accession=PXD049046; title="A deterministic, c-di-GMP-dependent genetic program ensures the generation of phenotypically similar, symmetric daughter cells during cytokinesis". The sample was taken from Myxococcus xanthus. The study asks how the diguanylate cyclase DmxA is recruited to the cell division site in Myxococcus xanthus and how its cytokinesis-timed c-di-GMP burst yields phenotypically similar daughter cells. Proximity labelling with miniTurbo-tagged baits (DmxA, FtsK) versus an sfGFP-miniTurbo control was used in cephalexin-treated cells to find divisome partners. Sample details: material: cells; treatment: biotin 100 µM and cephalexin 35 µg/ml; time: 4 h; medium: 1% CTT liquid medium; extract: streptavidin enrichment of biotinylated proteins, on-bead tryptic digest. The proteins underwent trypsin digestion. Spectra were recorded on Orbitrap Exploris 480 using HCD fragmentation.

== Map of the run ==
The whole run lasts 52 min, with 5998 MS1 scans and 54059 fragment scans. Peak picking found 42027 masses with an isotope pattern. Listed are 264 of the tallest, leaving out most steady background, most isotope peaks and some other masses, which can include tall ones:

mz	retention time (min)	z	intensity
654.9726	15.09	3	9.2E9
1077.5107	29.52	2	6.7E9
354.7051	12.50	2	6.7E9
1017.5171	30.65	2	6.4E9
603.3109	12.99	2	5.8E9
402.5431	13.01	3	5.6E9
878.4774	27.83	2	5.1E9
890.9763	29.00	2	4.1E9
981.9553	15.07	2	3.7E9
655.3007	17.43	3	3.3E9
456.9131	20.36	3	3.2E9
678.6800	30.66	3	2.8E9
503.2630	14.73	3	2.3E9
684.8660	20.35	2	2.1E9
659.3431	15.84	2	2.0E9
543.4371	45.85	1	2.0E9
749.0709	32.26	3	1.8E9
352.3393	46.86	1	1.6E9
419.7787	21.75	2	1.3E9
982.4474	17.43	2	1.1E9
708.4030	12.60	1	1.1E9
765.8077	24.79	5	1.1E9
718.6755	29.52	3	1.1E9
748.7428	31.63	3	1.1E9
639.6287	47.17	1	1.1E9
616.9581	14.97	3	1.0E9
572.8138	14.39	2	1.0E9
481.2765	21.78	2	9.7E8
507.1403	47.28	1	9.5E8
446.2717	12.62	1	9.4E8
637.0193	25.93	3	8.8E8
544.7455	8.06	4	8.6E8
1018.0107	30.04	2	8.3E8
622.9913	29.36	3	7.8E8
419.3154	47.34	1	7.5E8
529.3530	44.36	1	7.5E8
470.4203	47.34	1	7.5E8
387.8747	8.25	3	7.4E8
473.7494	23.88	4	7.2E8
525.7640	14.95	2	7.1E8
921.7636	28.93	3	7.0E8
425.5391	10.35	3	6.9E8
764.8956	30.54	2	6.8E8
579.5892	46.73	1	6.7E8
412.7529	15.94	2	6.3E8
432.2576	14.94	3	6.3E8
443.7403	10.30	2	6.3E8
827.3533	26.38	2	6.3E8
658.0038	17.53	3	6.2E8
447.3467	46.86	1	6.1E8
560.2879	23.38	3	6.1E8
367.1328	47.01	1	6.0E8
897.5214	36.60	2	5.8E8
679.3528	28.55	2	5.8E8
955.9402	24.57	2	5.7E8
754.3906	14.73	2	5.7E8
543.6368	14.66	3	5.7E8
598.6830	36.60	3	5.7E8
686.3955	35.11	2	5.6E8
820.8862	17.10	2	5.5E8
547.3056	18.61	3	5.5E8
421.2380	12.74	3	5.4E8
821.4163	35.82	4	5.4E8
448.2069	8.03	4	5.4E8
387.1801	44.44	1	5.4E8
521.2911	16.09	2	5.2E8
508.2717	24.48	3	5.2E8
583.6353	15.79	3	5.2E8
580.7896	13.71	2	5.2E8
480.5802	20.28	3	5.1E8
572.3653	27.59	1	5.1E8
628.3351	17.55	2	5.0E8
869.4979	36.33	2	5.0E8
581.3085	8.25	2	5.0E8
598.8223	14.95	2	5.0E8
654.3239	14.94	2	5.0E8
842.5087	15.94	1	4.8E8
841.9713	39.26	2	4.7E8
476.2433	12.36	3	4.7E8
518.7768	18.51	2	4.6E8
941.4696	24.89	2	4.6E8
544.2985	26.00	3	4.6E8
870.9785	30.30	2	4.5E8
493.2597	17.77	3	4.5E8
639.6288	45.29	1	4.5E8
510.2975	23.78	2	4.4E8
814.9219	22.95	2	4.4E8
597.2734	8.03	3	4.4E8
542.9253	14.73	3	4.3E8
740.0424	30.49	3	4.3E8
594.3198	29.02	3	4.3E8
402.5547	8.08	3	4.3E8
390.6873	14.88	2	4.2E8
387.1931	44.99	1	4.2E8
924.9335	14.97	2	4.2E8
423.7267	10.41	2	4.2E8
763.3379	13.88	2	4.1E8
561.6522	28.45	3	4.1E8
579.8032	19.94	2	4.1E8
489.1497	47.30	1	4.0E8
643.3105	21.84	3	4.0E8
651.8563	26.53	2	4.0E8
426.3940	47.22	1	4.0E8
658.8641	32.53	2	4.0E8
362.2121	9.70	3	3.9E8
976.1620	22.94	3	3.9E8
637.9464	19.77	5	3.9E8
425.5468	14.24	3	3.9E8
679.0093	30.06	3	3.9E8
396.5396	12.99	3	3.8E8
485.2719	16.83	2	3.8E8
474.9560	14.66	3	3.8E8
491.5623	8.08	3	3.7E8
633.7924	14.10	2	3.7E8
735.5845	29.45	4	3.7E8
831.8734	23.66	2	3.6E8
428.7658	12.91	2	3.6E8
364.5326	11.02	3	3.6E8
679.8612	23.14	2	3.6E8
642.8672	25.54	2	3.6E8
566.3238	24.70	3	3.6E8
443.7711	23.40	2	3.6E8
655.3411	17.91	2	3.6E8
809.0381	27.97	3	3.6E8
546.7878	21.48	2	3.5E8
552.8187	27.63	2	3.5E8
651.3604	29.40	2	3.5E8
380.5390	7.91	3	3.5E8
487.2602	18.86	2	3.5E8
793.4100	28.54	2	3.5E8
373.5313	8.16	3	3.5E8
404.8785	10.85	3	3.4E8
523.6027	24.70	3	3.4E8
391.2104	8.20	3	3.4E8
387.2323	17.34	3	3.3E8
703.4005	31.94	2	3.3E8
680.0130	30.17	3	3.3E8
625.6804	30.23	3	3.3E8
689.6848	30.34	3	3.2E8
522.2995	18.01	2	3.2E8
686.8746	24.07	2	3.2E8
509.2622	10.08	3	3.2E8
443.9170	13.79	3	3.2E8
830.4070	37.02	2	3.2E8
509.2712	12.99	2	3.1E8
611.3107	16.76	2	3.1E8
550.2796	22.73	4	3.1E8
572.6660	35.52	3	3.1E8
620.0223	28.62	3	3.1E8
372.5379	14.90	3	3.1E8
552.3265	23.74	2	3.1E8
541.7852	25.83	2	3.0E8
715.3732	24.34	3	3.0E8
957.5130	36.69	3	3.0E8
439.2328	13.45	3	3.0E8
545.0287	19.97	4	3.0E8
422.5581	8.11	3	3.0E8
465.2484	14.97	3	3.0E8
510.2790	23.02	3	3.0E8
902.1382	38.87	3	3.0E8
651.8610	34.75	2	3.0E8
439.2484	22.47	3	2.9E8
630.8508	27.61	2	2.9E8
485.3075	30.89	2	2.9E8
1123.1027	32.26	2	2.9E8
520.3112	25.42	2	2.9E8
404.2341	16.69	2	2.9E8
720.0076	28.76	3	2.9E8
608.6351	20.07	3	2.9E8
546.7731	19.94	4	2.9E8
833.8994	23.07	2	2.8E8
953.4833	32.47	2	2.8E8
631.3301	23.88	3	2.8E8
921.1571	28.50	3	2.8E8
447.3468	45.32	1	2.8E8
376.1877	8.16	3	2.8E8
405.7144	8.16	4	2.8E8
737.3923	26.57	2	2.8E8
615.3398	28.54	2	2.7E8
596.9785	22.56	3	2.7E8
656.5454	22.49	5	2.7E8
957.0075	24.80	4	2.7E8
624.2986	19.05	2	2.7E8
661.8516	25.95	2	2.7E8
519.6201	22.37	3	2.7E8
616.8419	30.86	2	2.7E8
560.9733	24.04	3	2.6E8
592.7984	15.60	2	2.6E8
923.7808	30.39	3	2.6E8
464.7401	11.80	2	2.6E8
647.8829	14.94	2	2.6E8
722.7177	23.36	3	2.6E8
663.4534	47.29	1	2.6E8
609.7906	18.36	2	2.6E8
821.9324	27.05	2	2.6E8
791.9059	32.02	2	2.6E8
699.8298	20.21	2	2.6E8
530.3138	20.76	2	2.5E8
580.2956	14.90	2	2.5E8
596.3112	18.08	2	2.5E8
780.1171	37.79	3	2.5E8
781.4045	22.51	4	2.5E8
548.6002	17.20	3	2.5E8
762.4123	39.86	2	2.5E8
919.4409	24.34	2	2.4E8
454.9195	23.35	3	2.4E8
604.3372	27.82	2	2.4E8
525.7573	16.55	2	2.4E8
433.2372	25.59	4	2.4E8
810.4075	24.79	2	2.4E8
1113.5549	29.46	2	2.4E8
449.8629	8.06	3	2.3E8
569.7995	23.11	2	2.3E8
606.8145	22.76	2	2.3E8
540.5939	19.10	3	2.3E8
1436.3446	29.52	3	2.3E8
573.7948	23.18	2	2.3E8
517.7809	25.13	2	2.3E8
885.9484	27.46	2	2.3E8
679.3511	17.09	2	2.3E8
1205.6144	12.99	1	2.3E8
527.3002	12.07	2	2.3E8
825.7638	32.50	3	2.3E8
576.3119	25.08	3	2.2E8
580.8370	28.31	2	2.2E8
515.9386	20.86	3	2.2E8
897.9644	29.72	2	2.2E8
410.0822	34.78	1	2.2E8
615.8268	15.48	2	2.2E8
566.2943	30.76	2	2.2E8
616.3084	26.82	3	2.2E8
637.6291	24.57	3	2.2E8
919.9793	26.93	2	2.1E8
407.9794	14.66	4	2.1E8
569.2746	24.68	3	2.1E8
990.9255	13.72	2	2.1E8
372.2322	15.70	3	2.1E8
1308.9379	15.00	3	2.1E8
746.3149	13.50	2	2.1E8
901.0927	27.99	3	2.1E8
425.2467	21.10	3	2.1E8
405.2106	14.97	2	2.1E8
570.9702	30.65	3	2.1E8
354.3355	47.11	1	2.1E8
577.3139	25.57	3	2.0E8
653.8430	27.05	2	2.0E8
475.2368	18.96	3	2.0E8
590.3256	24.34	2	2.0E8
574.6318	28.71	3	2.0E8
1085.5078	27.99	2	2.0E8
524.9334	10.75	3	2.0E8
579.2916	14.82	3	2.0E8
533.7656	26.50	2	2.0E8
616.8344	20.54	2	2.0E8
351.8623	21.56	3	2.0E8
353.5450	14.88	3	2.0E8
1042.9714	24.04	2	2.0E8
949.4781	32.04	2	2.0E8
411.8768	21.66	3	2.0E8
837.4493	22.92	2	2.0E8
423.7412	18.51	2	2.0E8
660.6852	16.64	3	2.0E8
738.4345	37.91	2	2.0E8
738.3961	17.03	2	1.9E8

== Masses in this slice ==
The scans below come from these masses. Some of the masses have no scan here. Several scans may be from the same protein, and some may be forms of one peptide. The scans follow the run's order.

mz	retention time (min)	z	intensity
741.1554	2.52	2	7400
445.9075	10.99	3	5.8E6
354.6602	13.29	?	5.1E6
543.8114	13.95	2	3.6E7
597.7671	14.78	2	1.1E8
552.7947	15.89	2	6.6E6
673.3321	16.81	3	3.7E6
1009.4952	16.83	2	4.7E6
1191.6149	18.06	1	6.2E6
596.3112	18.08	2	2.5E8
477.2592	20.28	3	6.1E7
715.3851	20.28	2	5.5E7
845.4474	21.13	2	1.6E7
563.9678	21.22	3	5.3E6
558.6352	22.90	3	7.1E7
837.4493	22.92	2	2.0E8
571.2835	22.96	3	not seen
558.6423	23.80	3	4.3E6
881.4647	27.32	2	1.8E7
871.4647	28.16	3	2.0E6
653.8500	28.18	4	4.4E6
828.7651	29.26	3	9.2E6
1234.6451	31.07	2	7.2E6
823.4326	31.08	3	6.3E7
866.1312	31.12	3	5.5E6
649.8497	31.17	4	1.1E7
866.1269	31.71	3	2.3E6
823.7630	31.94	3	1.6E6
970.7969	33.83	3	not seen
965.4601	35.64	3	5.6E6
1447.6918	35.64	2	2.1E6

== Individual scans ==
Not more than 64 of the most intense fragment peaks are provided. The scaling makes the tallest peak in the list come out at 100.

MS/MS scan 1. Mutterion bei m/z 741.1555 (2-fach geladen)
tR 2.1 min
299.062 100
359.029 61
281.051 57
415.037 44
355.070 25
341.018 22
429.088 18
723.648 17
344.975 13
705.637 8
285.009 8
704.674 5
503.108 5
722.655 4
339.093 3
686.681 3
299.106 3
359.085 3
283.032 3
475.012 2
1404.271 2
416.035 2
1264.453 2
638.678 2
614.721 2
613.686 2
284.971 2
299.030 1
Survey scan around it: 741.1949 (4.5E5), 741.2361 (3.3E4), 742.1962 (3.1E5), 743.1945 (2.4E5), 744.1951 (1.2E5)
Putative peptide: unknown

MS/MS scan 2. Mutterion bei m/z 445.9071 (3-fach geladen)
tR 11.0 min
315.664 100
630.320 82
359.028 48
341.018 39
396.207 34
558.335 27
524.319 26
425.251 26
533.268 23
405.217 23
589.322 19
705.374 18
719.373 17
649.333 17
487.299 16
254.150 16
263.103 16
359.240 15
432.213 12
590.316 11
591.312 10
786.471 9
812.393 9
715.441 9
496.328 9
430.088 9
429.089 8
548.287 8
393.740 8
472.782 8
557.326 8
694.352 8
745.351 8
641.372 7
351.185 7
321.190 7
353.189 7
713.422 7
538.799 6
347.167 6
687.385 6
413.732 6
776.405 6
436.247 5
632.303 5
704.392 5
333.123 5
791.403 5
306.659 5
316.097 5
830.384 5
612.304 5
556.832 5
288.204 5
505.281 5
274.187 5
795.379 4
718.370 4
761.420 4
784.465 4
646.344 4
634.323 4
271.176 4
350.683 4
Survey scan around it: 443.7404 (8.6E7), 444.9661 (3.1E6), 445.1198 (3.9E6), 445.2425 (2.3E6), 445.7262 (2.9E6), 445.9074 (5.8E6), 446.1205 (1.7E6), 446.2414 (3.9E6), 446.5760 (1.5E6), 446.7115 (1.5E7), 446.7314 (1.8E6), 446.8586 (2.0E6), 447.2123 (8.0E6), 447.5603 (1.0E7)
Putative peptide: SATGTLQQVM(+15.99)RK 60% or another sequence or form 40%
Protein: Uncharacterized protein (MXAN_2454, Q1D9J9), if the peptide is right
Peak assignments: 538.799 y9(2+); 557.326 y10-64(2+); 589.322 y10(2+)
Likely also present: ANM(+15.99)AQAIR, charge 2, m/z 445.73; its peaks: 288.204 y2; 333.123 b3; 359.240 y3; 487.299 y4; 558.335 y5; 705.374 y6

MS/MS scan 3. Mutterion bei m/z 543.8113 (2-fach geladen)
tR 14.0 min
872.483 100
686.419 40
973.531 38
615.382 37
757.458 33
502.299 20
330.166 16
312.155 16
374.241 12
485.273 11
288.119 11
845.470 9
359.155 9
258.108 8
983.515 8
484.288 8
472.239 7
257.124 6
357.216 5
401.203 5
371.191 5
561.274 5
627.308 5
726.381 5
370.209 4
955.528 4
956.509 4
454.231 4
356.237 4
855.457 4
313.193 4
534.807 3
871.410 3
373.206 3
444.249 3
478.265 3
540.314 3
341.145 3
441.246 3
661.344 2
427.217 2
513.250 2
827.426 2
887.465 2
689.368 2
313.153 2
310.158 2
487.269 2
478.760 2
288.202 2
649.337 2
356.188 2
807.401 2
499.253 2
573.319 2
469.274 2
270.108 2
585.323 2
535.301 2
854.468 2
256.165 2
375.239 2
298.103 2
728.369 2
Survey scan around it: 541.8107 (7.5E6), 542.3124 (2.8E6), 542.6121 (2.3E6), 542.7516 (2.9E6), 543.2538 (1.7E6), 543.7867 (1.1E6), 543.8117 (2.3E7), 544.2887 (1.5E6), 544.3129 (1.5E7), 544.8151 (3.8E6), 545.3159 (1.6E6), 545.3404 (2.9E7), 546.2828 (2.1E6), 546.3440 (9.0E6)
Putative peptide: LTDAAIQQVK 99%
Protein: Iron-sulfur cluster assembly accessory protein (HNV28_07690, A0A7Y4MPT8)
Peak assignments: 256.165 int. AAI; 257.124 int. QQ; 258.108 int. DAA; 270.108 int. TDA-18; 288.119 int. TDA; 312.155 b3-18; 330.166 b3; 357.216 y3-17; 359.155 int. TDAA; 370.209 int. IQQ; 371.191 int. DAAI; 373.206 a4; 374.241 y3; 401.203 b4; 441.246 int. AIQQ; 444.249 a5; 454.231 b5-18; 469.274 int. IQQV; 472.239 b5; 478.265 y9-18(2+); 478.760 y9-17(2+); 484.288 y4-18; 485.273 y4-17; 487.269 y9(2+); 502.299 y4; 534.807 precursor-18(2+); 535.301 precursor-17(2+); 585.323 b6; 615.382 y5; 686.419 y6; 757.458 y7; 854.468 y8-18; 855.457 y8-17; 872.483 y8; 955.528 y9-18; 956.509 y9-17; 973.531 y9

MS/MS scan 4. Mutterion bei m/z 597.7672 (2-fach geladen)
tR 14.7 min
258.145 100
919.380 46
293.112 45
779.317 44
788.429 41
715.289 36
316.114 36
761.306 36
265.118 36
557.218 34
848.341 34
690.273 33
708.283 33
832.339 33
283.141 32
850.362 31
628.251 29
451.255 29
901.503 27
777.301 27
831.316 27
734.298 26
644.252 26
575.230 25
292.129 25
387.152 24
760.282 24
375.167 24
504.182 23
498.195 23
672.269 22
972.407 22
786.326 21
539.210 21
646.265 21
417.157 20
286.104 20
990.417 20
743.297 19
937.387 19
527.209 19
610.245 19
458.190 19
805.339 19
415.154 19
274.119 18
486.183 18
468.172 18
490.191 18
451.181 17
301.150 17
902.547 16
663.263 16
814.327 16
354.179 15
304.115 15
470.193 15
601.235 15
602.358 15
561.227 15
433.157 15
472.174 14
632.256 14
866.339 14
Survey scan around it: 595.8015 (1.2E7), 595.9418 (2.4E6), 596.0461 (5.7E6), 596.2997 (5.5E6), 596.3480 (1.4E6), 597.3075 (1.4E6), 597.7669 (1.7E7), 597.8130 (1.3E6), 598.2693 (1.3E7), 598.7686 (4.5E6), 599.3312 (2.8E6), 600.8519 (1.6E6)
Putative peptide: GFSTDEAAASAPA 80% or another sequence or form 20%
Protein: Uncharacterized protein (MXAN_2454, Q1D9J9), if the peptide is right
Peak assignments: 258.145 y3; 274.119 b3-18; 286.104 int. STD-18; 292.129 b3; 301.150 int. AAAS; 304.115 int. STD; 316.114 int. DEA; 375.167 b4-18; 387.152 int. DEAA; 433.157 int. STDE; 451.181 int. FSTD; 490.191 b5-18; 690.273 b7-18; 708.283 b7; 761.306 b8-18; 779.317 b8; 832.339 b9-18; 850.362 b9; 919.380 b10-18; 937.387 b10; 990.417 b11-18

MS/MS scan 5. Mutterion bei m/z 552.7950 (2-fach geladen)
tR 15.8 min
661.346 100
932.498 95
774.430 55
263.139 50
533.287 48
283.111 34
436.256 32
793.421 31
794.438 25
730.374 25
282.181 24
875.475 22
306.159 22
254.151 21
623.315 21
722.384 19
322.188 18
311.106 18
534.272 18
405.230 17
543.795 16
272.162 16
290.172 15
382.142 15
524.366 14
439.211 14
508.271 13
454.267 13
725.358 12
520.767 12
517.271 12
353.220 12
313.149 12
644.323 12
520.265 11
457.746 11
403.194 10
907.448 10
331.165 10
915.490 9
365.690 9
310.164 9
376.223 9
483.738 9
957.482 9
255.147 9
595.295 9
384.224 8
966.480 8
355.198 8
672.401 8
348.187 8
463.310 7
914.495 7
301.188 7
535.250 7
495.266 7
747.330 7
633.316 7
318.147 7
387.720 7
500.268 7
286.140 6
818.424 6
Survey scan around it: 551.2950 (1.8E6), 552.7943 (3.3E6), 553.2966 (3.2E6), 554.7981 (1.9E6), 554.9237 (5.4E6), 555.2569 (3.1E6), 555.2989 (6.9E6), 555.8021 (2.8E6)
Putative peptide: ATGTLQQVMR 99%
Protein: Uncharacterized protein (MXAN_2454, Q1D9J9)
Peak assignments: 254.151 int. GTL-18; 272.162 int. GTL; 306.159 y2; 313.149 b4-18; 331.165 b4; 387.720 y6(2+); 405.230 y3; 457.746 y8-18(2+); 508.271 y9-18(2+); 517.271 y9(2+); 533.287 y4; 543.795 precursor-18(2+); 644.323 y5-17; 661.346 y5; 774.430 y6; 875.475 y7; 914.495 y8-18; 932.498 y8

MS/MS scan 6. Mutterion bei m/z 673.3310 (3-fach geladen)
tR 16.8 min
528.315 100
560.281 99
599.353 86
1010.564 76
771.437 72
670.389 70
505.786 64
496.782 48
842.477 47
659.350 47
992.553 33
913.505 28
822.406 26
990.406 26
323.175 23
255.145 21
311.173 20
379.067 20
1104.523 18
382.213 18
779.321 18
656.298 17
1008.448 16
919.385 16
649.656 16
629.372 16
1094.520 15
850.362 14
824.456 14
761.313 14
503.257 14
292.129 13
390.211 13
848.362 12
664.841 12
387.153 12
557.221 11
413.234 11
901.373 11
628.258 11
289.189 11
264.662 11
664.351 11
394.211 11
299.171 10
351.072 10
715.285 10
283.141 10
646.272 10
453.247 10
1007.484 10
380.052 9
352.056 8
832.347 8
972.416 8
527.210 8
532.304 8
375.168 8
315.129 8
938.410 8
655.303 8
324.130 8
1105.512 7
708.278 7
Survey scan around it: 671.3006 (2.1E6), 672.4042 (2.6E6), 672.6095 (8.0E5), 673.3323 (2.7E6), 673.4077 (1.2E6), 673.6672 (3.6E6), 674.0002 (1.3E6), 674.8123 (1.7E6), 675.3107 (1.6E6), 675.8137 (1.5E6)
Putative peptide: GFSTDEAAASAPAATAAPAAAAK 99%
Protein: Uncharacterized protein (MXAN_2454, Q1D9J9)
Peak assignments: 264.662 y6(2+); 289.189 y3; 292.129 b3; 311.173 int. APAA; 375.168 b4-18; 387.153 int. DEAA; 496.782 y12-18(2+); 505.786 y12(2+); 528.315 y6; 532.304 y13-18(2+); 599.353 y7; 670.389 y8; 708.278 b7; 761.313 b8-18; 771.437 y9; 779.321 b8; 824.456 y10-18; 832.347 b9-18; 842.477 y10; 850.362 b9; 913.505 y11; 919.385 b10-18; 992.553 y12-18; 1010.564 y12

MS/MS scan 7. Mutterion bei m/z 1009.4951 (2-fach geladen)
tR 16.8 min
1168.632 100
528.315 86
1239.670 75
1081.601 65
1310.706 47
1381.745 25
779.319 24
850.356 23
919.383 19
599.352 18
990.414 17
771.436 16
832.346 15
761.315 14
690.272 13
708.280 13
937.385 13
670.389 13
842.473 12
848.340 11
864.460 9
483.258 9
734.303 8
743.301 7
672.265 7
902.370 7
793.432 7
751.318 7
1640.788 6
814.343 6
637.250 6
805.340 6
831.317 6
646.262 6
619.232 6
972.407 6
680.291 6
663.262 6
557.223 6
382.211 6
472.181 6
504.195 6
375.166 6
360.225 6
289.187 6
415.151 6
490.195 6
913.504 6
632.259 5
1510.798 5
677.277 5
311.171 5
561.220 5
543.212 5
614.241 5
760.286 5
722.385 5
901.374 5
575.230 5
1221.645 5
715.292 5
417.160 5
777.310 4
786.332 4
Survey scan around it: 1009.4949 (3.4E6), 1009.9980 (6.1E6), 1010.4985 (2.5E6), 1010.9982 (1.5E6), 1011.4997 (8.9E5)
The same neutral mass as scan 6, in a different charge state and at about the same time. Shared peaks include that scan's b9, y3, y6, y7, y8, y9, y10 and y11.
Putative peptide: GFSTDEAAASAPAATAAPAAAAK 99%
Protein: Uncharacterized protein (MXAN_2454, Q1D9J9)
Peak assignments: 289.187 y3; 311.171 int. APAA; 360.225 y4; 375.166 b4-18; 382.211 int. PAAAA; 417.160 int. TDEA; 483.258 int. PAATAA; 490.195 b5-18; 528.315 y6; 599.352 y7; 619.232 b6-18; 637.250 b6; 670.389 y8; 680.291 a7; 690.272 b7-18; 708.280 b7; 761.315 b8-18; 771.436 y9; 779.319 b8; 832.346 b9-18; 842.473 y10; 850.356 b9; 913.504 y11; 919.383 b10-18; 937.385 b10; 990.414 b11-18; 1081.601 y13; 1168.632 y14; 1239.670 y15; 1310.706 y16; 1381.745 y17; 1510.798 y18

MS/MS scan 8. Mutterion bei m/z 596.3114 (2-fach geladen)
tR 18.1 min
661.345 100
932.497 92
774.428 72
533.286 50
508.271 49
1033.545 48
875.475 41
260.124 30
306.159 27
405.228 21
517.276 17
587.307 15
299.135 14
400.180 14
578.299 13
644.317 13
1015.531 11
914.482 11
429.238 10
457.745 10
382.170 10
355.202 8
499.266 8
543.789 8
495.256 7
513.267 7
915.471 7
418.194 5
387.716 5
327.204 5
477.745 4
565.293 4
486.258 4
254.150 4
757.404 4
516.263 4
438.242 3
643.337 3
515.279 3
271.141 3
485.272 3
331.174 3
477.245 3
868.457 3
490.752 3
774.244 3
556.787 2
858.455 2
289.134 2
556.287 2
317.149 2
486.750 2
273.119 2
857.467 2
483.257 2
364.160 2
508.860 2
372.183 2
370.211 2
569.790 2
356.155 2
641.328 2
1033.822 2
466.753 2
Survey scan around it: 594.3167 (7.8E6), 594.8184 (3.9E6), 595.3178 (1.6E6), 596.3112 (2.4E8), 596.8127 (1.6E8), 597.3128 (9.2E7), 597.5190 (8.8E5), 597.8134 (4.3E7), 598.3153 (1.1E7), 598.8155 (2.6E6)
Relative to scan 5, the neutral mass is about 87.03 Da heavier. Shared peaks include scan 5's y3, y4, y5, y6, y6(2+), y7, y8 and y9(2+). Shifted by that mass: that scan's b4 to 418.194 (b5 here).
Putative peptide: SATGTLQQVMR 99%
Protein: Uncharacterized protein (MXAN_2454, Q1D9J9)
Peak assignments: 260.124 b3; 289.134 y2-17; 299.135 b4-18; 306.159 y2; 317.149 b4; 331.174 y5(2+); 370.211 int. LQQ; 387.716 y6(2+); 400.180 b5-18; 405.228 y3; 418.194 b5; 429.238 y7-18(2+); 438.242 y7(2+); 457.745 y8-18(2+); 466.753 y8(2+); 508.271 y9-18(2+); 513.267 b6-18; 515.279 y4-18; 516.263 y4-17; 517.276 y9(2+); 533.286 y4; 543.789 y10-18(2+); 587.307 precursor-18(2+); 641.328 b7-18; 644.317 y5-17; 661.345 y5; 757.404 y6-17; 774.428 y6; 857.467 y7-18; 858.455 y7-17; 868.457 b9-18; 875.475 y7; 914.482 y8-18; 915.471 y8-17; 932.497 y8; 1015.531 y9-18; 1033.545 y9

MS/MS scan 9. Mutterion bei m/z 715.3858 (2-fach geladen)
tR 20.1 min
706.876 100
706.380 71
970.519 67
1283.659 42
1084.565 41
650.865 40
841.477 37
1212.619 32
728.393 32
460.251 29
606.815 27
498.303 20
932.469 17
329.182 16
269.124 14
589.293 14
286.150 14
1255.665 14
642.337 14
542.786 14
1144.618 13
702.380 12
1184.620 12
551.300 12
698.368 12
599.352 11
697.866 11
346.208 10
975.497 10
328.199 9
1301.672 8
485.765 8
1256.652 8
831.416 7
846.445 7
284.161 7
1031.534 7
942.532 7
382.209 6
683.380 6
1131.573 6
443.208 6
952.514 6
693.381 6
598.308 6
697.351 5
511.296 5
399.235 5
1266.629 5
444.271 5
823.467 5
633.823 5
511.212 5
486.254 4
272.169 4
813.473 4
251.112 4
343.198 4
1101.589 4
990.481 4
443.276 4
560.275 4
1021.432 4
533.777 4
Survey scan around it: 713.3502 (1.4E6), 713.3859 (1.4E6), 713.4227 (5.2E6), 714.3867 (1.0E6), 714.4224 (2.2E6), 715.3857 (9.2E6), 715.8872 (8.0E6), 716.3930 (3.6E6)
Putative peptide: ERLVTELENQAK 99%
Protein: Uncharacterized protein (MXAN_2454, Q1D9J9)
Peak assignments: 269.124 b2-17; 286.150 b2; 328.199 y3-18; 329.182 y3-17; 346.208 y3; 382.209 b3-17; 399.235 b3; 460.251 y4; 485.765 b8(2+); 498.303 b4; 533.777 b9-18(2+); 542.786 b9(2+); 589.293 y5; 598.308 b10-17(2+); 599.352 b5; 606.815 b10(2+); 633.823 b11-17(2+); 642.337 b11(2+); 650.865 y11(2+); 702.380 y6; 706.380 precursor-18(2+); 706.876 precursor-17(2+); 728.393 b6; 823.467 b7-18; 831.416 y7; 841.477 b7; 932.469 y8; 952.514 b8-18; 970.519 b8; 1031.534 y9; 1084.565 b9; 1144.618 y10; 1184.620 a10; 1212.619 b10; 1255.665 a11; 1266.629 b11-17; 1283.659 b11

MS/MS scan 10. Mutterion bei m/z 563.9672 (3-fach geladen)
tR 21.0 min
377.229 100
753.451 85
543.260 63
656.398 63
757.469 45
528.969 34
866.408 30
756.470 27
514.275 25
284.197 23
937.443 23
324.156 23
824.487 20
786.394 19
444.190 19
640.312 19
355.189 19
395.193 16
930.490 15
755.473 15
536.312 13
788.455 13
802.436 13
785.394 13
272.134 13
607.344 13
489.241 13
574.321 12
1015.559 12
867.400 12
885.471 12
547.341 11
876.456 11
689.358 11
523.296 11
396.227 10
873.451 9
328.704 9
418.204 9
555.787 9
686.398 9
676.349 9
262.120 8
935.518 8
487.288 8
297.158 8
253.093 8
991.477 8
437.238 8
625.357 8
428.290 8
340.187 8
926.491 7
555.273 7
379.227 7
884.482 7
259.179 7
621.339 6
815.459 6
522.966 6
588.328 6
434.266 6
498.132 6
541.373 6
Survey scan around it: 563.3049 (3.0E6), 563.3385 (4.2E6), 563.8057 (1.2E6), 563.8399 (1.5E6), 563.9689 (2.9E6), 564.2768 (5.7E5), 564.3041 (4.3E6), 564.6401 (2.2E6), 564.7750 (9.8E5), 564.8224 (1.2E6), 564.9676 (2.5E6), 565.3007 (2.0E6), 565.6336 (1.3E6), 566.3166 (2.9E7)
Putative peptide: VPAQM(+15.99)PPEAPPELVAK 90%
Protein: Uncharacterized protein (MXAN_2454, Q1D9J9)
Peak assignments: 284.197 int. LVA; 297.158 int. PAQ; 324.156 int. PPE; 328.704 y6(2+); 340.187 int. PEL; 377.229 y7(2+); 395.193 int. PPEA; 396.227 b4; 437.238 int. PPEL; 444.190 int. PAQM(+15.99); 536.312 int. PPELV; 543.260 b5; 574.321 y11(2+); 607.344 int. PPELVA; 640.312 b6; 656.398 y6; 753.451 y7; 824.487 y8; 866.408 b8; 873.451 b9-64; 935.518 y9-18; 937.443 b9

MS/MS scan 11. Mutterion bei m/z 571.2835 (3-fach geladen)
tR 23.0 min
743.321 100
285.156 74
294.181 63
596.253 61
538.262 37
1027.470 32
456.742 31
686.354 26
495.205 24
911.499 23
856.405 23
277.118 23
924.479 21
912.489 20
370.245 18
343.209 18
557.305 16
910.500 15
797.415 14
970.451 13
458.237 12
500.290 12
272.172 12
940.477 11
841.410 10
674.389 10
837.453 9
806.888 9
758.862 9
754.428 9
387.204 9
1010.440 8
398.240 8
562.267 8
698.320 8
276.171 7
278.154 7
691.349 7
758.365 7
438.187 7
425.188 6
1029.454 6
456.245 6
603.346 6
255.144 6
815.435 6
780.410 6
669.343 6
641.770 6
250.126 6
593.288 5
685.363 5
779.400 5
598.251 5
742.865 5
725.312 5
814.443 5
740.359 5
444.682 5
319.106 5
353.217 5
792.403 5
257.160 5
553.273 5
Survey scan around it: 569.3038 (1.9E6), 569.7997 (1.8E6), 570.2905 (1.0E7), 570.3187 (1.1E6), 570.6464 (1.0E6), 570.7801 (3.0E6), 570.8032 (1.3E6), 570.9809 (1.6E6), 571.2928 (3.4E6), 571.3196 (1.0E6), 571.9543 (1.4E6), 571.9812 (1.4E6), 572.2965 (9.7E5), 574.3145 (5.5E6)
Putative peptide: VPAQMPPEAPPELVAK, carrying a calcium ion in place of two protons (+37.947 Da) at an undetermined site 40% or another sequence or form 60%
Protein: Uncharacterized protein (MXAN_2454, Q1D9J9), if the peptide is right
Peak assignments: 538.262 y15(3+); 593.288 y11(2+); 758.365 y14(2+); 758.862 y14(2+) iso1; 806.888 y15(2+)

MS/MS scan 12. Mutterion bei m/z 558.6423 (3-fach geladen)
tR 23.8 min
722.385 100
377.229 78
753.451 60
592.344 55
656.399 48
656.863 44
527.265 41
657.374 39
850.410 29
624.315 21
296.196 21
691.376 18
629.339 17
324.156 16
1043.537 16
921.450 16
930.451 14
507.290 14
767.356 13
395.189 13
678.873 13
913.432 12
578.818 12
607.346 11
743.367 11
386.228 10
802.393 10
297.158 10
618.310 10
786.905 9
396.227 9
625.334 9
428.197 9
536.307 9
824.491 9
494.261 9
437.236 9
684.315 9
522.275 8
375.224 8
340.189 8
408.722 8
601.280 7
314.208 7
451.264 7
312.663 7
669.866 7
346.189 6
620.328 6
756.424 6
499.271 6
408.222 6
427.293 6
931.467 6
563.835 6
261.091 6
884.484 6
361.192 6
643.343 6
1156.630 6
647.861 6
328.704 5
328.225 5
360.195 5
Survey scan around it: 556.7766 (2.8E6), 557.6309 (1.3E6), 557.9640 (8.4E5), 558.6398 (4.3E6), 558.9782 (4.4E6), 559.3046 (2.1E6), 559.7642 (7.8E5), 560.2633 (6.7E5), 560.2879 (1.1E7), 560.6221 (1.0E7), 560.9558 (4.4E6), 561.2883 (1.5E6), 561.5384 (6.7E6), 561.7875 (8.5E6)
Compared with scan 10, the neutral mass is about 15.97 Da lighter. Shared peaks include that scan's b4, y6, y6(2+), y7, y7(2+) and y8. Shifted by that mass: that scan's b9 to 921.450.
Putative peptide: VPAQMPPEAPPELVAK 75% or another sequence or form 25%
Protein: Uncharacterized protein (MXAN_2454, Q1D9J9), if the peptide is right
Peak assignments: 297.158 int. PAQ; 324.156 int. PPE; 328.704 y6(2+); 340.189 int. PEL; 377.229 y7(2+); 395.189 int. PPEA; 396.227 b4; 428.197 int. PAQM; 437.236 int. PPEL; 499.271 a5; 527.265 b5; 536.307 int. PPELV; 607.346 int. PPELVA; 624.315 b6; 656.399 y6; 753.451 y7; 824.491 y8; 850.410 b8; 921.450 b9

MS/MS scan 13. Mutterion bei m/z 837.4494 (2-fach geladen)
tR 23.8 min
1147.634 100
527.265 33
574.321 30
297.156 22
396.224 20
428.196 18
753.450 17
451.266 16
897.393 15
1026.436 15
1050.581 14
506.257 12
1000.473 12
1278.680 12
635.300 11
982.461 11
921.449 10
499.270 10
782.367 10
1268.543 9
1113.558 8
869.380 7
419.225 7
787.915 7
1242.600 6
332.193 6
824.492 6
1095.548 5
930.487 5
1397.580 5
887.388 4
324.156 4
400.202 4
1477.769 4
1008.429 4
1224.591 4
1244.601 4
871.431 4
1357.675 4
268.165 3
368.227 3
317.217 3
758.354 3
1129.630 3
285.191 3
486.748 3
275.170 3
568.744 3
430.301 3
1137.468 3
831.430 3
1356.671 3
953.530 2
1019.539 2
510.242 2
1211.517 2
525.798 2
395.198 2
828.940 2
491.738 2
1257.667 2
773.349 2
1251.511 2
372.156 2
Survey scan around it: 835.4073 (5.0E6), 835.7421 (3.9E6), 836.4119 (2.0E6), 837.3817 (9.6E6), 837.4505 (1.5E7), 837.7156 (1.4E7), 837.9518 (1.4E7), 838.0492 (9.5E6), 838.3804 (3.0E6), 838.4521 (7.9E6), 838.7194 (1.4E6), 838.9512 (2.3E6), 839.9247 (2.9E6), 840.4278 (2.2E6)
Against scan 10, the neutral mass is about 16.00 Da lighter. Shared peaks include that scan's b4, y7, y8 and y11(2+). Shifted by that mass: that scan's b5 to 527.265, b9 to 921.449.
Putative peptide: VPAQMPPEAPPELVAK 99%
Protein: Uncharacterized protein (MXAN_2454, Q1D9J9)
Peak assignments: 268.165 b3; 297.156 int. PAQ; 317.217 y3; 324.156 int. PPE; 368.227 a4; 396.224 b4; 428.196 int. PAQM; 430.301 y4; 499.270 a5; 510.242 b5-17; 525.798 y10(2+); 527.265 b5; 574.321 y11(2+); 753.450 y7; 787.915 y15(2+); 824.492 y8; 828.940 precursor-17(2+); 921.449 b9; 953.530 y9; 1050.581 y10; 1129.630 y11-18; 1147.634 y11; 1244.601 b12; 1278.680 y12; 1357.675 b13; 1477.769 y14
Likely also present: EIETYHNLLEGGQEDFESSGAGK, charge 3, m/z 837.38; its peaks: 275.170 y3; 332.193 y4; 419.225 y5; 506.257 y6; 635.300 y7; 773.349 b6; 782.367 y8; 887.388 b7; 897.393 y9; 1000.473 b8; 1026.436 y10; 1113.558 b9; 1211.517 y12; 1242.600 b10; 1268.543 y13; 1397.580 y14

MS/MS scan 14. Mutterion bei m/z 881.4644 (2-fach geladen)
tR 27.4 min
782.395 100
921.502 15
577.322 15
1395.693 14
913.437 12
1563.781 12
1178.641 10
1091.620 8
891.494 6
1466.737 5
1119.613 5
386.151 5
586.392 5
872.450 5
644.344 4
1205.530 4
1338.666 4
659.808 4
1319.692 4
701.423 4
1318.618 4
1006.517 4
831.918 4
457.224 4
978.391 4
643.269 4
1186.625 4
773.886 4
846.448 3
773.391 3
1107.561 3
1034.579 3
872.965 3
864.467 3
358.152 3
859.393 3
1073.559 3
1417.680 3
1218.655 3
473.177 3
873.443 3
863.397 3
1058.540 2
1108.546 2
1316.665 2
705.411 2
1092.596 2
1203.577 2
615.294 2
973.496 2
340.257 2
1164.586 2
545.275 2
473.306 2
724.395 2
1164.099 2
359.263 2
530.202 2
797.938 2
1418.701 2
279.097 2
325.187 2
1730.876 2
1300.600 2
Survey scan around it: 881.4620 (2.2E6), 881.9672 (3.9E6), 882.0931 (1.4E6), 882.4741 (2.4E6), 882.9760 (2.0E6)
Putative peptide: VVPAGC(+57.02)SGLGYDLNLVK 99%
Protein: Iron-sulfur cluster assembly accessory protein (HNV28_07690, A0A7Y4MPT8)
Peak assignments: 279.097 int. YD; 325.187 int. VPAG; 359.263 y3; 386.151 int. PAGC(+57.02); 473.177 int. PAGC(+57.02)S; 473.306 y4; 530.202 int. PAGC(+57.02)SG; 586.392 y5; 701.423 y6; 773.391 y15-18(2+); 773.886 y15-17(2+); 782.395 y15(2+); 831.918 y16(2+); 864.467 y7; 872.450 precursor-18(2+); 872.965 precursor-17(2+); 921.502 y8; 1034.579 y9; 1091.620 y10; 1178.641 y11; 1338.666 y12; 1395.693 y13; 1466.737 y14; 1563.781 y15

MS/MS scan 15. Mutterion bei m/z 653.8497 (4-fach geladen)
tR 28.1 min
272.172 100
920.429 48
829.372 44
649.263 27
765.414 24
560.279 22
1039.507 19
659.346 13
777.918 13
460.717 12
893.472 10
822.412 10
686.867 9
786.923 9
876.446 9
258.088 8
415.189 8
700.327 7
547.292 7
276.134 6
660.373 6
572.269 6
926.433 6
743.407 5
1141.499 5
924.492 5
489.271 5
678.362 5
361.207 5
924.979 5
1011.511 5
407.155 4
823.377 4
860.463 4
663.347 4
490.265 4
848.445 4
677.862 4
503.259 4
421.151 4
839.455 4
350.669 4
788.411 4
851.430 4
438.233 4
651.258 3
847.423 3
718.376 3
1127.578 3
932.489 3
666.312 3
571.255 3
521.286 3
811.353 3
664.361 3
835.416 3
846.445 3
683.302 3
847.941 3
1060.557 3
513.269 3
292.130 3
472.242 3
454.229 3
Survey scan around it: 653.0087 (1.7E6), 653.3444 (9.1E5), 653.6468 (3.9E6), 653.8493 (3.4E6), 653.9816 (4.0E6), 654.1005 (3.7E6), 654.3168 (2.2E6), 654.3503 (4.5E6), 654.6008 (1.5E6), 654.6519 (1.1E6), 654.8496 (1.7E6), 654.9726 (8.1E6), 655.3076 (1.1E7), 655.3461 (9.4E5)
Putative peptide: KM(+15.99)SALLGNTKPGASLSFQLYQDVK 99%
Protein: Uncharacterized protein (MXAN_2454, Q1D9J9)
Peak assignments: 276.134 b2; 361.207 y3; 407.155 int. YQD; 438.233 y7-18(2+); 472.242 y4-17; 489.271 y4; 513.269 int. PGASLS; 547.292 b5; 660.373 b6; 664.361 y11(2+); 677.862 b14-18(2+); 678.362 b14-17(2+); 686.867 b14(2+); 743.407 b15(2+); 765.414 y6; 777.918 b16-18(2+); 786.923 b16(2+); 860.463 b17(2+); 876.446 y7-17; 893.472 y7; 924.492 b18(2+); 932.489 b9; 1127.578 y9
Likely also present: YPDPVQEPIPC(+57.02)YLDPR, charge 3, m/z 653.65; its peaks: 272.172 y2; 572.269 b5; 663.347 y5; 700.327 b6; 823.377 y6; 829.372 b7; 920.429 y7; 1039.507 b9

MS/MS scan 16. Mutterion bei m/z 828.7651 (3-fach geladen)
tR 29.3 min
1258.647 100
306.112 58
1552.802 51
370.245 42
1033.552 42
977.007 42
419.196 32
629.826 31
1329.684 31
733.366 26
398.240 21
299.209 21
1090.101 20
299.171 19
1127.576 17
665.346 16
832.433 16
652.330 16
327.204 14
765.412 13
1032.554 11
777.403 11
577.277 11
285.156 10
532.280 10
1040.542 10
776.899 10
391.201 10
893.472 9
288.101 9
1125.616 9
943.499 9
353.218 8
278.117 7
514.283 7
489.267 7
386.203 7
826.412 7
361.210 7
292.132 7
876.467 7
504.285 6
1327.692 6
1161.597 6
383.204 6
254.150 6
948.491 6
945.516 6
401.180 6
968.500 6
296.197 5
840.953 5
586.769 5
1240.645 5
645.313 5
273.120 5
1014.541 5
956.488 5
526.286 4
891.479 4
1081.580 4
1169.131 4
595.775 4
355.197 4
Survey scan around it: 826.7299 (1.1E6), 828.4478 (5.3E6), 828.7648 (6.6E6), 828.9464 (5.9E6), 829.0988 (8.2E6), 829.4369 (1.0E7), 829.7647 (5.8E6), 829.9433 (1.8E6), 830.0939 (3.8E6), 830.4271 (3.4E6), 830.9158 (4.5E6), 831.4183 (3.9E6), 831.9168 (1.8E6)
Against scan 15, the neutral mass is about 128.10 Da lighter. Recurring here: that scan's y3, y4, y6, y7 and y9. Shifted by that mass: that scan's b5 to 419.196 (b4 here), b6 to 532.280 (b5 here).
Putative peptide: M(+15.99)SALLGNTKPGASLSFQLYQDVK 99%
Protein: Uncharacterized protein (MXAN_2454, Q1D9J9)
Peak assignments: 273.120 int. GNT; 278.117 a3; 285.156 int. LGN; 288.101 b3-18; 292.132 int. YQ; 306.112 b3; 355.197 b4-64; 361.210 y3; 386.203 int. LGNT; 391.201 a4; 419.196 b4; 489.267 y4; 504.285 a5; 532.280 b5; 652.330 y5; 765.412 y6; 776.899 y14(2+); 777.403 y14(2+) iso1; 832.433 y15-17(2+); 840.953 y15(2+); 891.479 y16(2+); 893.472 y7; 948.491 y17(2+); 968.500 y18-17(2+); 977.007 y18(2+); 1033.552 y19(2+); 1040.542 y8; 1081.580 y20-17(2+); 1090.101 y20(2+); 1125.616 y21(2+); 1127.576 y9; 1169.131 y22(2+); 1327.692 y11; 1552.802 y14
Likely also present: GLGVAPESLVGVC(+57.02)LER, charge 2, m/z 828.44; its peaks: 327.204 b4; 398.240 b5; 577.277 y4; 733.366 y6; 945.516 y8; 1032.554 y9; 1161.597 y10; 1258.647 y11; 1329.684 y12

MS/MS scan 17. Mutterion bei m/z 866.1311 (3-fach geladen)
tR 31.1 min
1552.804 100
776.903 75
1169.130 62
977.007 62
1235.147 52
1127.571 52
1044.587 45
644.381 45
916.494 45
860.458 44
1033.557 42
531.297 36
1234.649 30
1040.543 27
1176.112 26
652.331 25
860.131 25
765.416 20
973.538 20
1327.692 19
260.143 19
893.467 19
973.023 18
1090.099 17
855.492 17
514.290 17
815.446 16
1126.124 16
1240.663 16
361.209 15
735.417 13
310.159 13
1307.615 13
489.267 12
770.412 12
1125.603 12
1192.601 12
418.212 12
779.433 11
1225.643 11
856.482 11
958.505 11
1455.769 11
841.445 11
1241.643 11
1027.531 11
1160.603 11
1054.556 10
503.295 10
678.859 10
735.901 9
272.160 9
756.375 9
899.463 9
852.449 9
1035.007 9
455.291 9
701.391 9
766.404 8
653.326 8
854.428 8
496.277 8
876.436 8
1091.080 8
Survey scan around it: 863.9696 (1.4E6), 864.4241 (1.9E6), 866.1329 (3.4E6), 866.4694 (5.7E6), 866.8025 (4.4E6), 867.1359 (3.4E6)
Against scan 15, this peptide measures about 16.00 Da lighter. The peaks in common include that scan's y3, y4, y6, y7 and y9. Shifted by that mass, divided by the ion's charge: scan 15's b2 to 260.143, b5 to 531.297, b6 to 644.381, b9 to 916.494, b15(2+) to 735.417.
Putative peptide: KMSALLGNTKPGASLSFQLYQDVK 99%
Protein: Uncharacterized protein (MXAN_2454, Q1D9J9)
Peak assignments: 260.143 b2; 272.160 int. SAL; 361.209 y3; 418.212 b4; 489.267 y4; 514.290 b10-17(2+); 531.297 b5; 644.381 b6; 652.331 y5; 735.417 b15(2+); 765.416 y6; 770.412 b16-17(2+); 776.903 y14(2+); 815.446 b8; 860.131 precursor-18(3+); 860.458 precursor-17(3+); 876.436 y7-17; 893.467 y7; 899.463 b9-17; 916.494 b9; 973.023 b19(2+); 977.007 y18(2+); 1033.557 y19(2+); 1040.543 y8; 1044.587 b10; 1054.556 b20(2+); 1090.099 y20(2+); 1125.603 y21(2+); 1127.571 y9; 1160.603 y22-17(2+); 1169.130 y22(2+); 1176.112 b22(2+); 1225.643 b23(2+); 1234.649 y23(2+); 1235.147 y23(2+) iso1; 1240.663 y10; 1327.692 y11; 1455.769 y13; 1552.804 y14

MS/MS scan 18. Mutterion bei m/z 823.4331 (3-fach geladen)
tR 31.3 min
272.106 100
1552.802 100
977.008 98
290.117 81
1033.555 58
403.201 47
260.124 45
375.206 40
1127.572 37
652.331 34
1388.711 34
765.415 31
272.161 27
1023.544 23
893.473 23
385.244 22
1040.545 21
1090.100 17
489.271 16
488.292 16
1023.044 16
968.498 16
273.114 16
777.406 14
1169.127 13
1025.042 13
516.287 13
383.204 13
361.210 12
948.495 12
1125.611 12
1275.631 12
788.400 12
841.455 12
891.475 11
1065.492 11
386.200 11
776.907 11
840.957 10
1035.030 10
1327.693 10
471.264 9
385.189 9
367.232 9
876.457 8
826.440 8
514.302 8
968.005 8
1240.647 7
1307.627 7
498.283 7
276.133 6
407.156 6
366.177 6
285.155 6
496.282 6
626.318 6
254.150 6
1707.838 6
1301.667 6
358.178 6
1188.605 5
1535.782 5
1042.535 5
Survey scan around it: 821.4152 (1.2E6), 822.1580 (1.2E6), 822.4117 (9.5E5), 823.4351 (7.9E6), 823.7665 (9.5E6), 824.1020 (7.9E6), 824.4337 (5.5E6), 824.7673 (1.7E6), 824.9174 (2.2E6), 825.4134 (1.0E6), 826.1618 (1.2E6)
Compared with scan 16, the neutral mass is about 16.00 Da lighter. Recurring here: scan 16's y15(2+), y16(2+), y17(2+), y18(2+), y19(2+), y20(2+), y21(2+) and y22(2+). Shifted by that mass: scan 16's b3 to 290.117, b4 to 403.201, b5 to 516.287.
Putative peptide: MSALLGNTKPGASLSFQLYQDVK 99%
Protein: Uncharacterized protein (MXAN_2454, Q1D9J9)
Peak assignments: 254.150 int. SAL-18; 272.106 b3-18; 272.161 int. SAL; 276.133 int. FQ; 285.155 int. LGN; 290.117 b3; 361.210 y3; 375.206 a4; 385.189 b4-18; 385.244 int. SALL; 403.201 b4; 407.156 int. YQD; 471.264 y4-18; 488.292 a5; 489.271 y4; 498.283 b5-18; 516.287 b5; 652.331 y5; 765.415 y6; 776.907 y14(2+); 777.406 y14(2+) iso1; 788.400 b8; 840.957 y15(2+); 841.455 y15(2+) iso1; 876.457 y7-17; 891.475 y16(2+); 893.473 y7; 948.495 y17(2+); 968.005 y18-18(2+); 968.498 y18-17(2+); 977.008 y18(2+); 1025.042 y19-17(2+); 1033.555 y19(2+); 1040.545 y8; 1090.100 y20(2+); 1125.611 y21(2+); 1127.572 y9; 1169.127 y22(2+); 1240.647 y10; 1327.693 y11; 1535.782 y14-17; 1552.802 y14

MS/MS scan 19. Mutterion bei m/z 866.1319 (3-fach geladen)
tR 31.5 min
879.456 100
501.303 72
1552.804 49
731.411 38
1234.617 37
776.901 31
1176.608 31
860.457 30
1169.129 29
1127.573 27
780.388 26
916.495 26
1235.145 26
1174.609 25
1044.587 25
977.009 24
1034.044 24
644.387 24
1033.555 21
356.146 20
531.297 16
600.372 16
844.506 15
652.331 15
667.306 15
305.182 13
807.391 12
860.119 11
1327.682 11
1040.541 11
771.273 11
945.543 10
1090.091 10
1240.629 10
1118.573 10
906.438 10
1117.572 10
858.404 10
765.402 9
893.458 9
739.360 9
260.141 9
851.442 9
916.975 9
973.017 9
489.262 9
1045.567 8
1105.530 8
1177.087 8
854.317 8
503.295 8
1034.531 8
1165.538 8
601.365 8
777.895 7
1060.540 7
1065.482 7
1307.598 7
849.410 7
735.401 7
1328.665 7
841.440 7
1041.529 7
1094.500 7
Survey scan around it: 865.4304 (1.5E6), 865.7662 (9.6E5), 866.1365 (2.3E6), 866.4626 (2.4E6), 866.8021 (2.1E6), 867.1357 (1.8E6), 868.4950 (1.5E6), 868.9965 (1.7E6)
The same precursor as scan 17 and at about the same time. Recurring here: that scan's y9, y11, y14, y14(2+), y18(2+), y19(2+), y20(2+) and y22(2+).
Putative peptide: KMSALLGNTKPGASLSFQLYQDVK 99%
Protein: Uncharacterized protein (MXAN_2454, Q1D9J9)
Peak assignments: 260.141 b2; 489.262 y4; 531.297 b5; 644.387 b6; 652.331 y5; 735.401 b15(2+); 765.402 y6; 776.901 y14(2+); 860.119 precursor-18(3+); 860.457 precursor-17(3+); 893.458 y7; 916.495 b9; 973.017 b19(2+); 977.009 y18(2+); 1033.555 y19(2+); 1040.541 y8; 1044.587 b10; 1045.567 b20-18(2+); 1090.091 y20(2+); 1118.573 b21(2+); 1127.573 y9; 1169.129 y22(2+); 1327.682 y11; 1552.804 y14
Likely also present: DLATHELVPEEWGGDTIMVPVSAK, charge 3, m/z 865.43; its peaks: 305.182 y3; 501.303 y5; 600.372 y6; 667.306 b6; 731.411 y7; 780.388 b7; 879.456 b8; 945.543 y9; 1174.609 y12

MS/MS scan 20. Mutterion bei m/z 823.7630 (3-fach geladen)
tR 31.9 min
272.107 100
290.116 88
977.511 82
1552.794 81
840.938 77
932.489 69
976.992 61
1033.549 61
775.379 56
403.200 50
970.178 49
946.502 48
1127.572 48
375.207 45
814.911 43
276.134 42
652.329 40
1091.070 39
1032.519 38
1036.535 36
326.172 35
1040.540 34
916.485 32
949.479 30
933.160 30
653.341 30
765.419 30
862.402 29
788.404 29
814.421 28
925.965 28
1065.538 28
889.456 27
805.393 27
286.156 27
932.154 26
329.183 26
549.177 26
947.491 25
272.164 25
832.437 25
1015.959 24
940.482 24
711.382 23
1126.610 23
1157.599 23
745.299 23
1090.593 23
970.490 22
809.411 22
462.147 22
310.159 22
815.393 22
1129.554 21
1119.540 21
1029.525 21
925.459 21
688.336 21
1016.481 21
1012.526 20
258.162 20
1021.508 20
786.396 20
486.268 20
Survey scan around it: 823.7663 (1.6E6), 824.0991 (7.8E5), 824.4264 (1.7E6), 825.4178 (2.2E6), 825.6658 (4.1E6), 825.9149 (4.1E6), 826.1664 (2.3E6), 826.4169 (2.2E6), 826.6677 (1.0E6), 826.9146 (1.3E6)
Putative peptide: MSALLGNTKPGASLSFQLYQDVK selected as M+1 80% or MSALLGN(+0.98)TKPGASLSFQLYQDVK 10%
The 1 Da shift has two readings: isotope or deamidation.
Protein: Uncharacterized protein (MXAN_2454, Q1D9J9)
Peak assignments (best match): 272.107 b3-18; 290.116 b3; 329.183 int. GASL; 375.207 a4; 403.200 b4; 652.329 y5; 765.419 y6; 788.404 b8; 832.437 y15-17(2+); 916.485 b9; 1033.549 y19(2+); 1040.540 y8; 1127.572 y9; 1552.794 y14

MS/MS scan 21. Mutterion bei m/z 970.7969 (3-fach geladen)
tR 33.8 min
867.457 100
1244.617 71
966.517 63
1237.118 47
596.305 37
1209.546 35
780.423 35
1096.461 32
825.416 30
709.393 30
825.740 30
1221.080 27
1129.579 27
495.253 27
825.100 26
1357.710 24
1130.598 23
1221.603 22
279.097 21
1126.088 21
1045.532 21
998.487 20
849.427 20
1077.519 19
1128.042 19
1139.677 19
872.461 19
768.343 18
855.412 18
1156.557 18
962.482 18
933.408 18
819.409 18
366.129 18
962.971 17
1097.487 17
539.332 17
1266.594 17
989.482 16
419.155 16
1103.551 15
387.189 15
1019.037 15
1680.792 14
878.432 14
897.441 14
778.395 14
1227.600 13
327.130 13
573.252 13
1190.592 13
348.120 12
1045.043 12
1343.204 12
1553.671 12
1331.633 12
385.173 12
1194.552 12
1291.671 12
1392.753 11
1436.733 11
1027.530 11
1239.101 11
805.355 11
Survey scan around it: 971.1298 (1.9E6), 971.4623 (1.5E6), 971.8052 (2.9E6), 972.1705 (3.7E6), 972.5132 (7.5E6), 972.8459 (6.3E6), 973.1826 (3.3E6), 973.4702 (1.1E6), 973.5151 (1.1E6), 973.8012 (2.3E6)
Putative peptide: IASDPM(+15.99)SSQYLGGTEIDYVSAITGSGFK 99%
Protein: Iron-sulfur cluster assembly accessory protein (HNV28_07690, A0A7Y4MPT8)
Peak assignments: 279.097 int. DY; 387.189 b4; 495.253 y5; 596.305 y6; 709.393 y7; 780.423 y8; 805.355 b8; 867.457 y9; 933.408 b9; 966.517 y10; 989.482 y19(2+); 1096.461 b10; 1129.579 y11; 1209.546 b11; 1227.600 y12-17; 1244.617 y12; 1357.710 y13; 1553.671 b15

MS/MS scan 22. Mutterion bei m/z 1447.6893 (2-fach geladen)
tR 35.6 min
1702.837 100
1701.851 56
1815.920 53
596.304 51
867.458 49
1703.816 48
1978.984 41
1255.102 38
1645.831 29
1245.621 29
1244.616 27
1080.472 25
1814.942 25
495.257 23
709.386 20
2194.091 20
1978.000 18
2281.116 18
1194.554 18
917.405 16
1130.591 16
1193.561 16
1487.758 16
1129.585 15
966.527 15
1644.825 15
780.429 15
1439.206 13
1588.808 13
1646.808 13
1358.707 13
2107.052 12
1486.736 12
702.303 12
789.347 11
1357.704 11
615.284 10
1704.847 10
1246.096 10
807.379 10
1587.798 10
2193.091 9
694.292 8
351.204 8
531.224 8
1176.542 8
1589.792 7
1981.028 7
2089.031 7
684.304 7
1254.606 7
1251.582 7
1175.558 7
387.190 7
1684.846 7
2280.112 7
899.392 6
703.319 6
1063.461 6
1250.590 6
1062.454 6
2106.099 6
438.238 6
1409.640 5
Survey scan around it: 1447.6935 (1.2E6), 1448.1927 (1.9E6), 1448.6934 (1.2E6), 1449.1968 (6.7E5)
Relative to scan 21, the neutral mass is about 16.00 Da lighter. The peaks in common include scan 21's y6, y7, y8, y9, y10, y11, y12 and y13. Shifted by that mass: that scan's b8 to 789.347, b9 to 917.405, b10 to 1080.472, b11 to 1193.561.
Putative peptide: IASDPMSSQYLGGTEIDYVSAITGSGFK 99%
Protein: Iron-sulfur cluster assembly accessory protein (HNV28_07690, A0A7Y4MPT8)
Peak assignments: 351.204 y3; 387.190 b4; 438.238 y4; 495.257 y5; 531.224 int. PMSSQ; 596.304 y6; 615.284 b6; 684.304 b7-18; 694.292 int. PMSSQY; 702.303 b7; 709.386 y7; 780.429 y8; 789.347 b8; 867.458 y9; 899.392 b9-18; 917.405 b9; 966.527 y10; 1062.454 b10-18; 1063.461 b10-18 iso1; 1080.472 b10; 1129.585 y11; 1130.591 y11 iso1; 1175.558 b11-18; 1176.542 b11-17; 1193.561 b11; 1194.554 b11 iso1; 1244.616 y12; 1245.621 y24-18(2+); 1246.096 y24-17(2+); 1250.590 b12; 1254.606 y24(2+); 1357.704 y13; 1358.707 y13 iso1; 1439.206 precursor-17(2+); 1486.736 y14; 1587.798 y15; 1588.808 y15 iso1; 1644.825 y16; 1701.851 y17; 1814.942 y18; 1978.000 y19; 2089.031 y20-17; 2193.091 y21; 2194.091 y21 iso1; 2280.112 y22; 2281.116 y22 iso1

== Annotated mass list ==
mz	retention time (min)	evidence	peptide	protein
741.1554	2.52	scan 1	unassigned	-
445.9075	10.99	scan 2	SATGTLQQVM(+15.99)RK (uncertain)	Uncharacterized protein (Q1D9J9), if the peptide is right
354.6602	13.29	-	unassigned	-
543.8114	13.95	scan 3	LTDAAIQQVK	Iron-sulfur cluster assembly accessory protein (A0A7Y4MPT8)
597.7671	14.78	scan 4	GFSTDEAAASAPA (uncertain)	Uncharacterized protein (Q1D9J9), if the peptide is right
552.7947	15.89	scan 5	ATGTLQQVMR	Uncharacterized protein (Q1D9J9)
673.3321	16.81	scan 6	GFSTDEAAASAPAATAAPAAAAK	Uncharacterized protein (Q1D9J9)
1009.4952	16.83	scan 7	GFSTDEAAASAPAATAAPAAAAK	Uncharacterized protein (Q1D9J9)
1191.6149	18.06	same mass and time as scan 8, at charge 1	SATGTLQQVMR	Uncharacterized protein (Q1D9J9)
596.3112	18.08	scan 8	SATGTLQQVMR	Uncharacterized protein (Q1D9J9)
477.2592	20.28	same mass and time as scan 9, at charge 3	ERLVTELENQAK	Uncharacterized protein (Q1D9J9)
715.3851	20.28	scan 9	ERLVTELENQAK	Uncharacterized protein (Q1D9J9)
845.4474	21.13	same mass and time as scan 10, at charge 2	VPAQM(+15.99)PPEAPPELVAK	Uncharacterized protein (Q1D9J9)
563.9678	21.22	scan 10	VPAQM(+15.99)PPEAPPELVAK	Uncharacterized protein (Q1D9J9)
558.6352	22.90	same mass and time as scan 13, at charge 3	VPAQMPPEAPPELVAK	Uncharacterized protein (Q1D9J9)
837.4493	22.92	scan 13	VPAQMPPEAPPELVAK	Uncharacterized protein (Q1D9J9)
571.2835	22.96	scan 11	VPAQMPPEAPPELVAK and a calcium ion in place of two protons (+37.947 Da), position not fixed by the fragments (only a guess)	Uncharacterized protein (Q1D9J9), if the peptide is right
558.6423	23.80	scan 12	VPAQMPPEAPPELVAK (uncertain)	Uncharacterized protein (Q1D9J9), if the peptide is right
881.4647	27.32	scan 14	VVPAGC(+57.02)SGLGYDLNLVK	Iron-sulfur cluster assembly accessory protein (A0A7Y4MPT8)
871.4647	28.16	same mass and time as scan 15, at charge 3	KM(+15.99)SALLGNTKPGASLSFQLYQDVK	Uncharacterized protein (Q1D9J9)
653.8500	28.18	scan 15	KM(+15.99)SALLGNTKPGASLSFQLYQDVK	Uncharacterized protein (Q1D9J9)
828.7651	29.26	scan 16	M(+15.99)SALLGNTKPGASLSFQLYQDVK	Uncharacterized protein (Q1D9J9)
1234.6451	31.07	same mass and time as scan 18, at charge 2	MSALLGNTKPGASLSFQLYQDVK	Uncharacterized protein (Q1D9J9)
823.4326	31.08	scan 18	MSALLGNTKPGASLSFQLYQDVK	Uncharacterized protein (Q1D9J9)
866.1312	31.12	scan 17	KMSALLGNTKPGASLSFQLYQDVK	Uncharacterized protein (Q1D9J9)
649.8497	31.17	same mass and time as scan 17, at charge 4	KMSALLGNTKPGASLSFQLYQDVK	Uncharacterized protein (Q1D9J9)
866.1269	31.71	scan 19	KMSALLGNTKPGASLSFQLYQDVK	Uncharacterized protein (Q1D9J9)
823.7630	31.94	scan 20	MSALLGNTKPGASLSFQLYQDVK selected as M+1 (uncertain)	Uncharacterized protein (Q1D9J9)
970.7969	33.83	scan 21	IASDPM(+15.99)SSQYLGGTEIDYVSAITGSGFK	Iron-sulfur cluster assembly accessory protein (A0A7Y4MPT8)
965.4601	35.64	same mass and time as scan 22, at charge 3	IASDPMSSQYLGGTEIDYVSAITGSGFK	Iron-sulfur cluster assembly accessory protein (A0A7Y4MPT8)
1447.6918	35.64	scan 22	IASDPMSSQYLGGTEIDYVSAITGSGFK	Iron-sulfur cluster assembly accessory protein (A0A7Y4MPT8)

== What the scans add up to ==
- Scans 3, 14, 21 and 22: 3 peptides of Iron-sulfur cluster assembly accessory protein (HNV28_07690, A0A7Y4MPT8). These scans cover residues 26-35, 52-68 and 84-111 of its 129 residues.
- Scans 5, 6, 7, 8, 9, 10, 13, 15, 16, 17, 18, 19 and 20: 7 peptides of Uncharacterized protein (MXAN_2454, Q1D9J9). These scans cover residues 10-25, 27-73 and 111-133 of its 193 residues. Scans 2, 4, 11 and 12 may belong here too.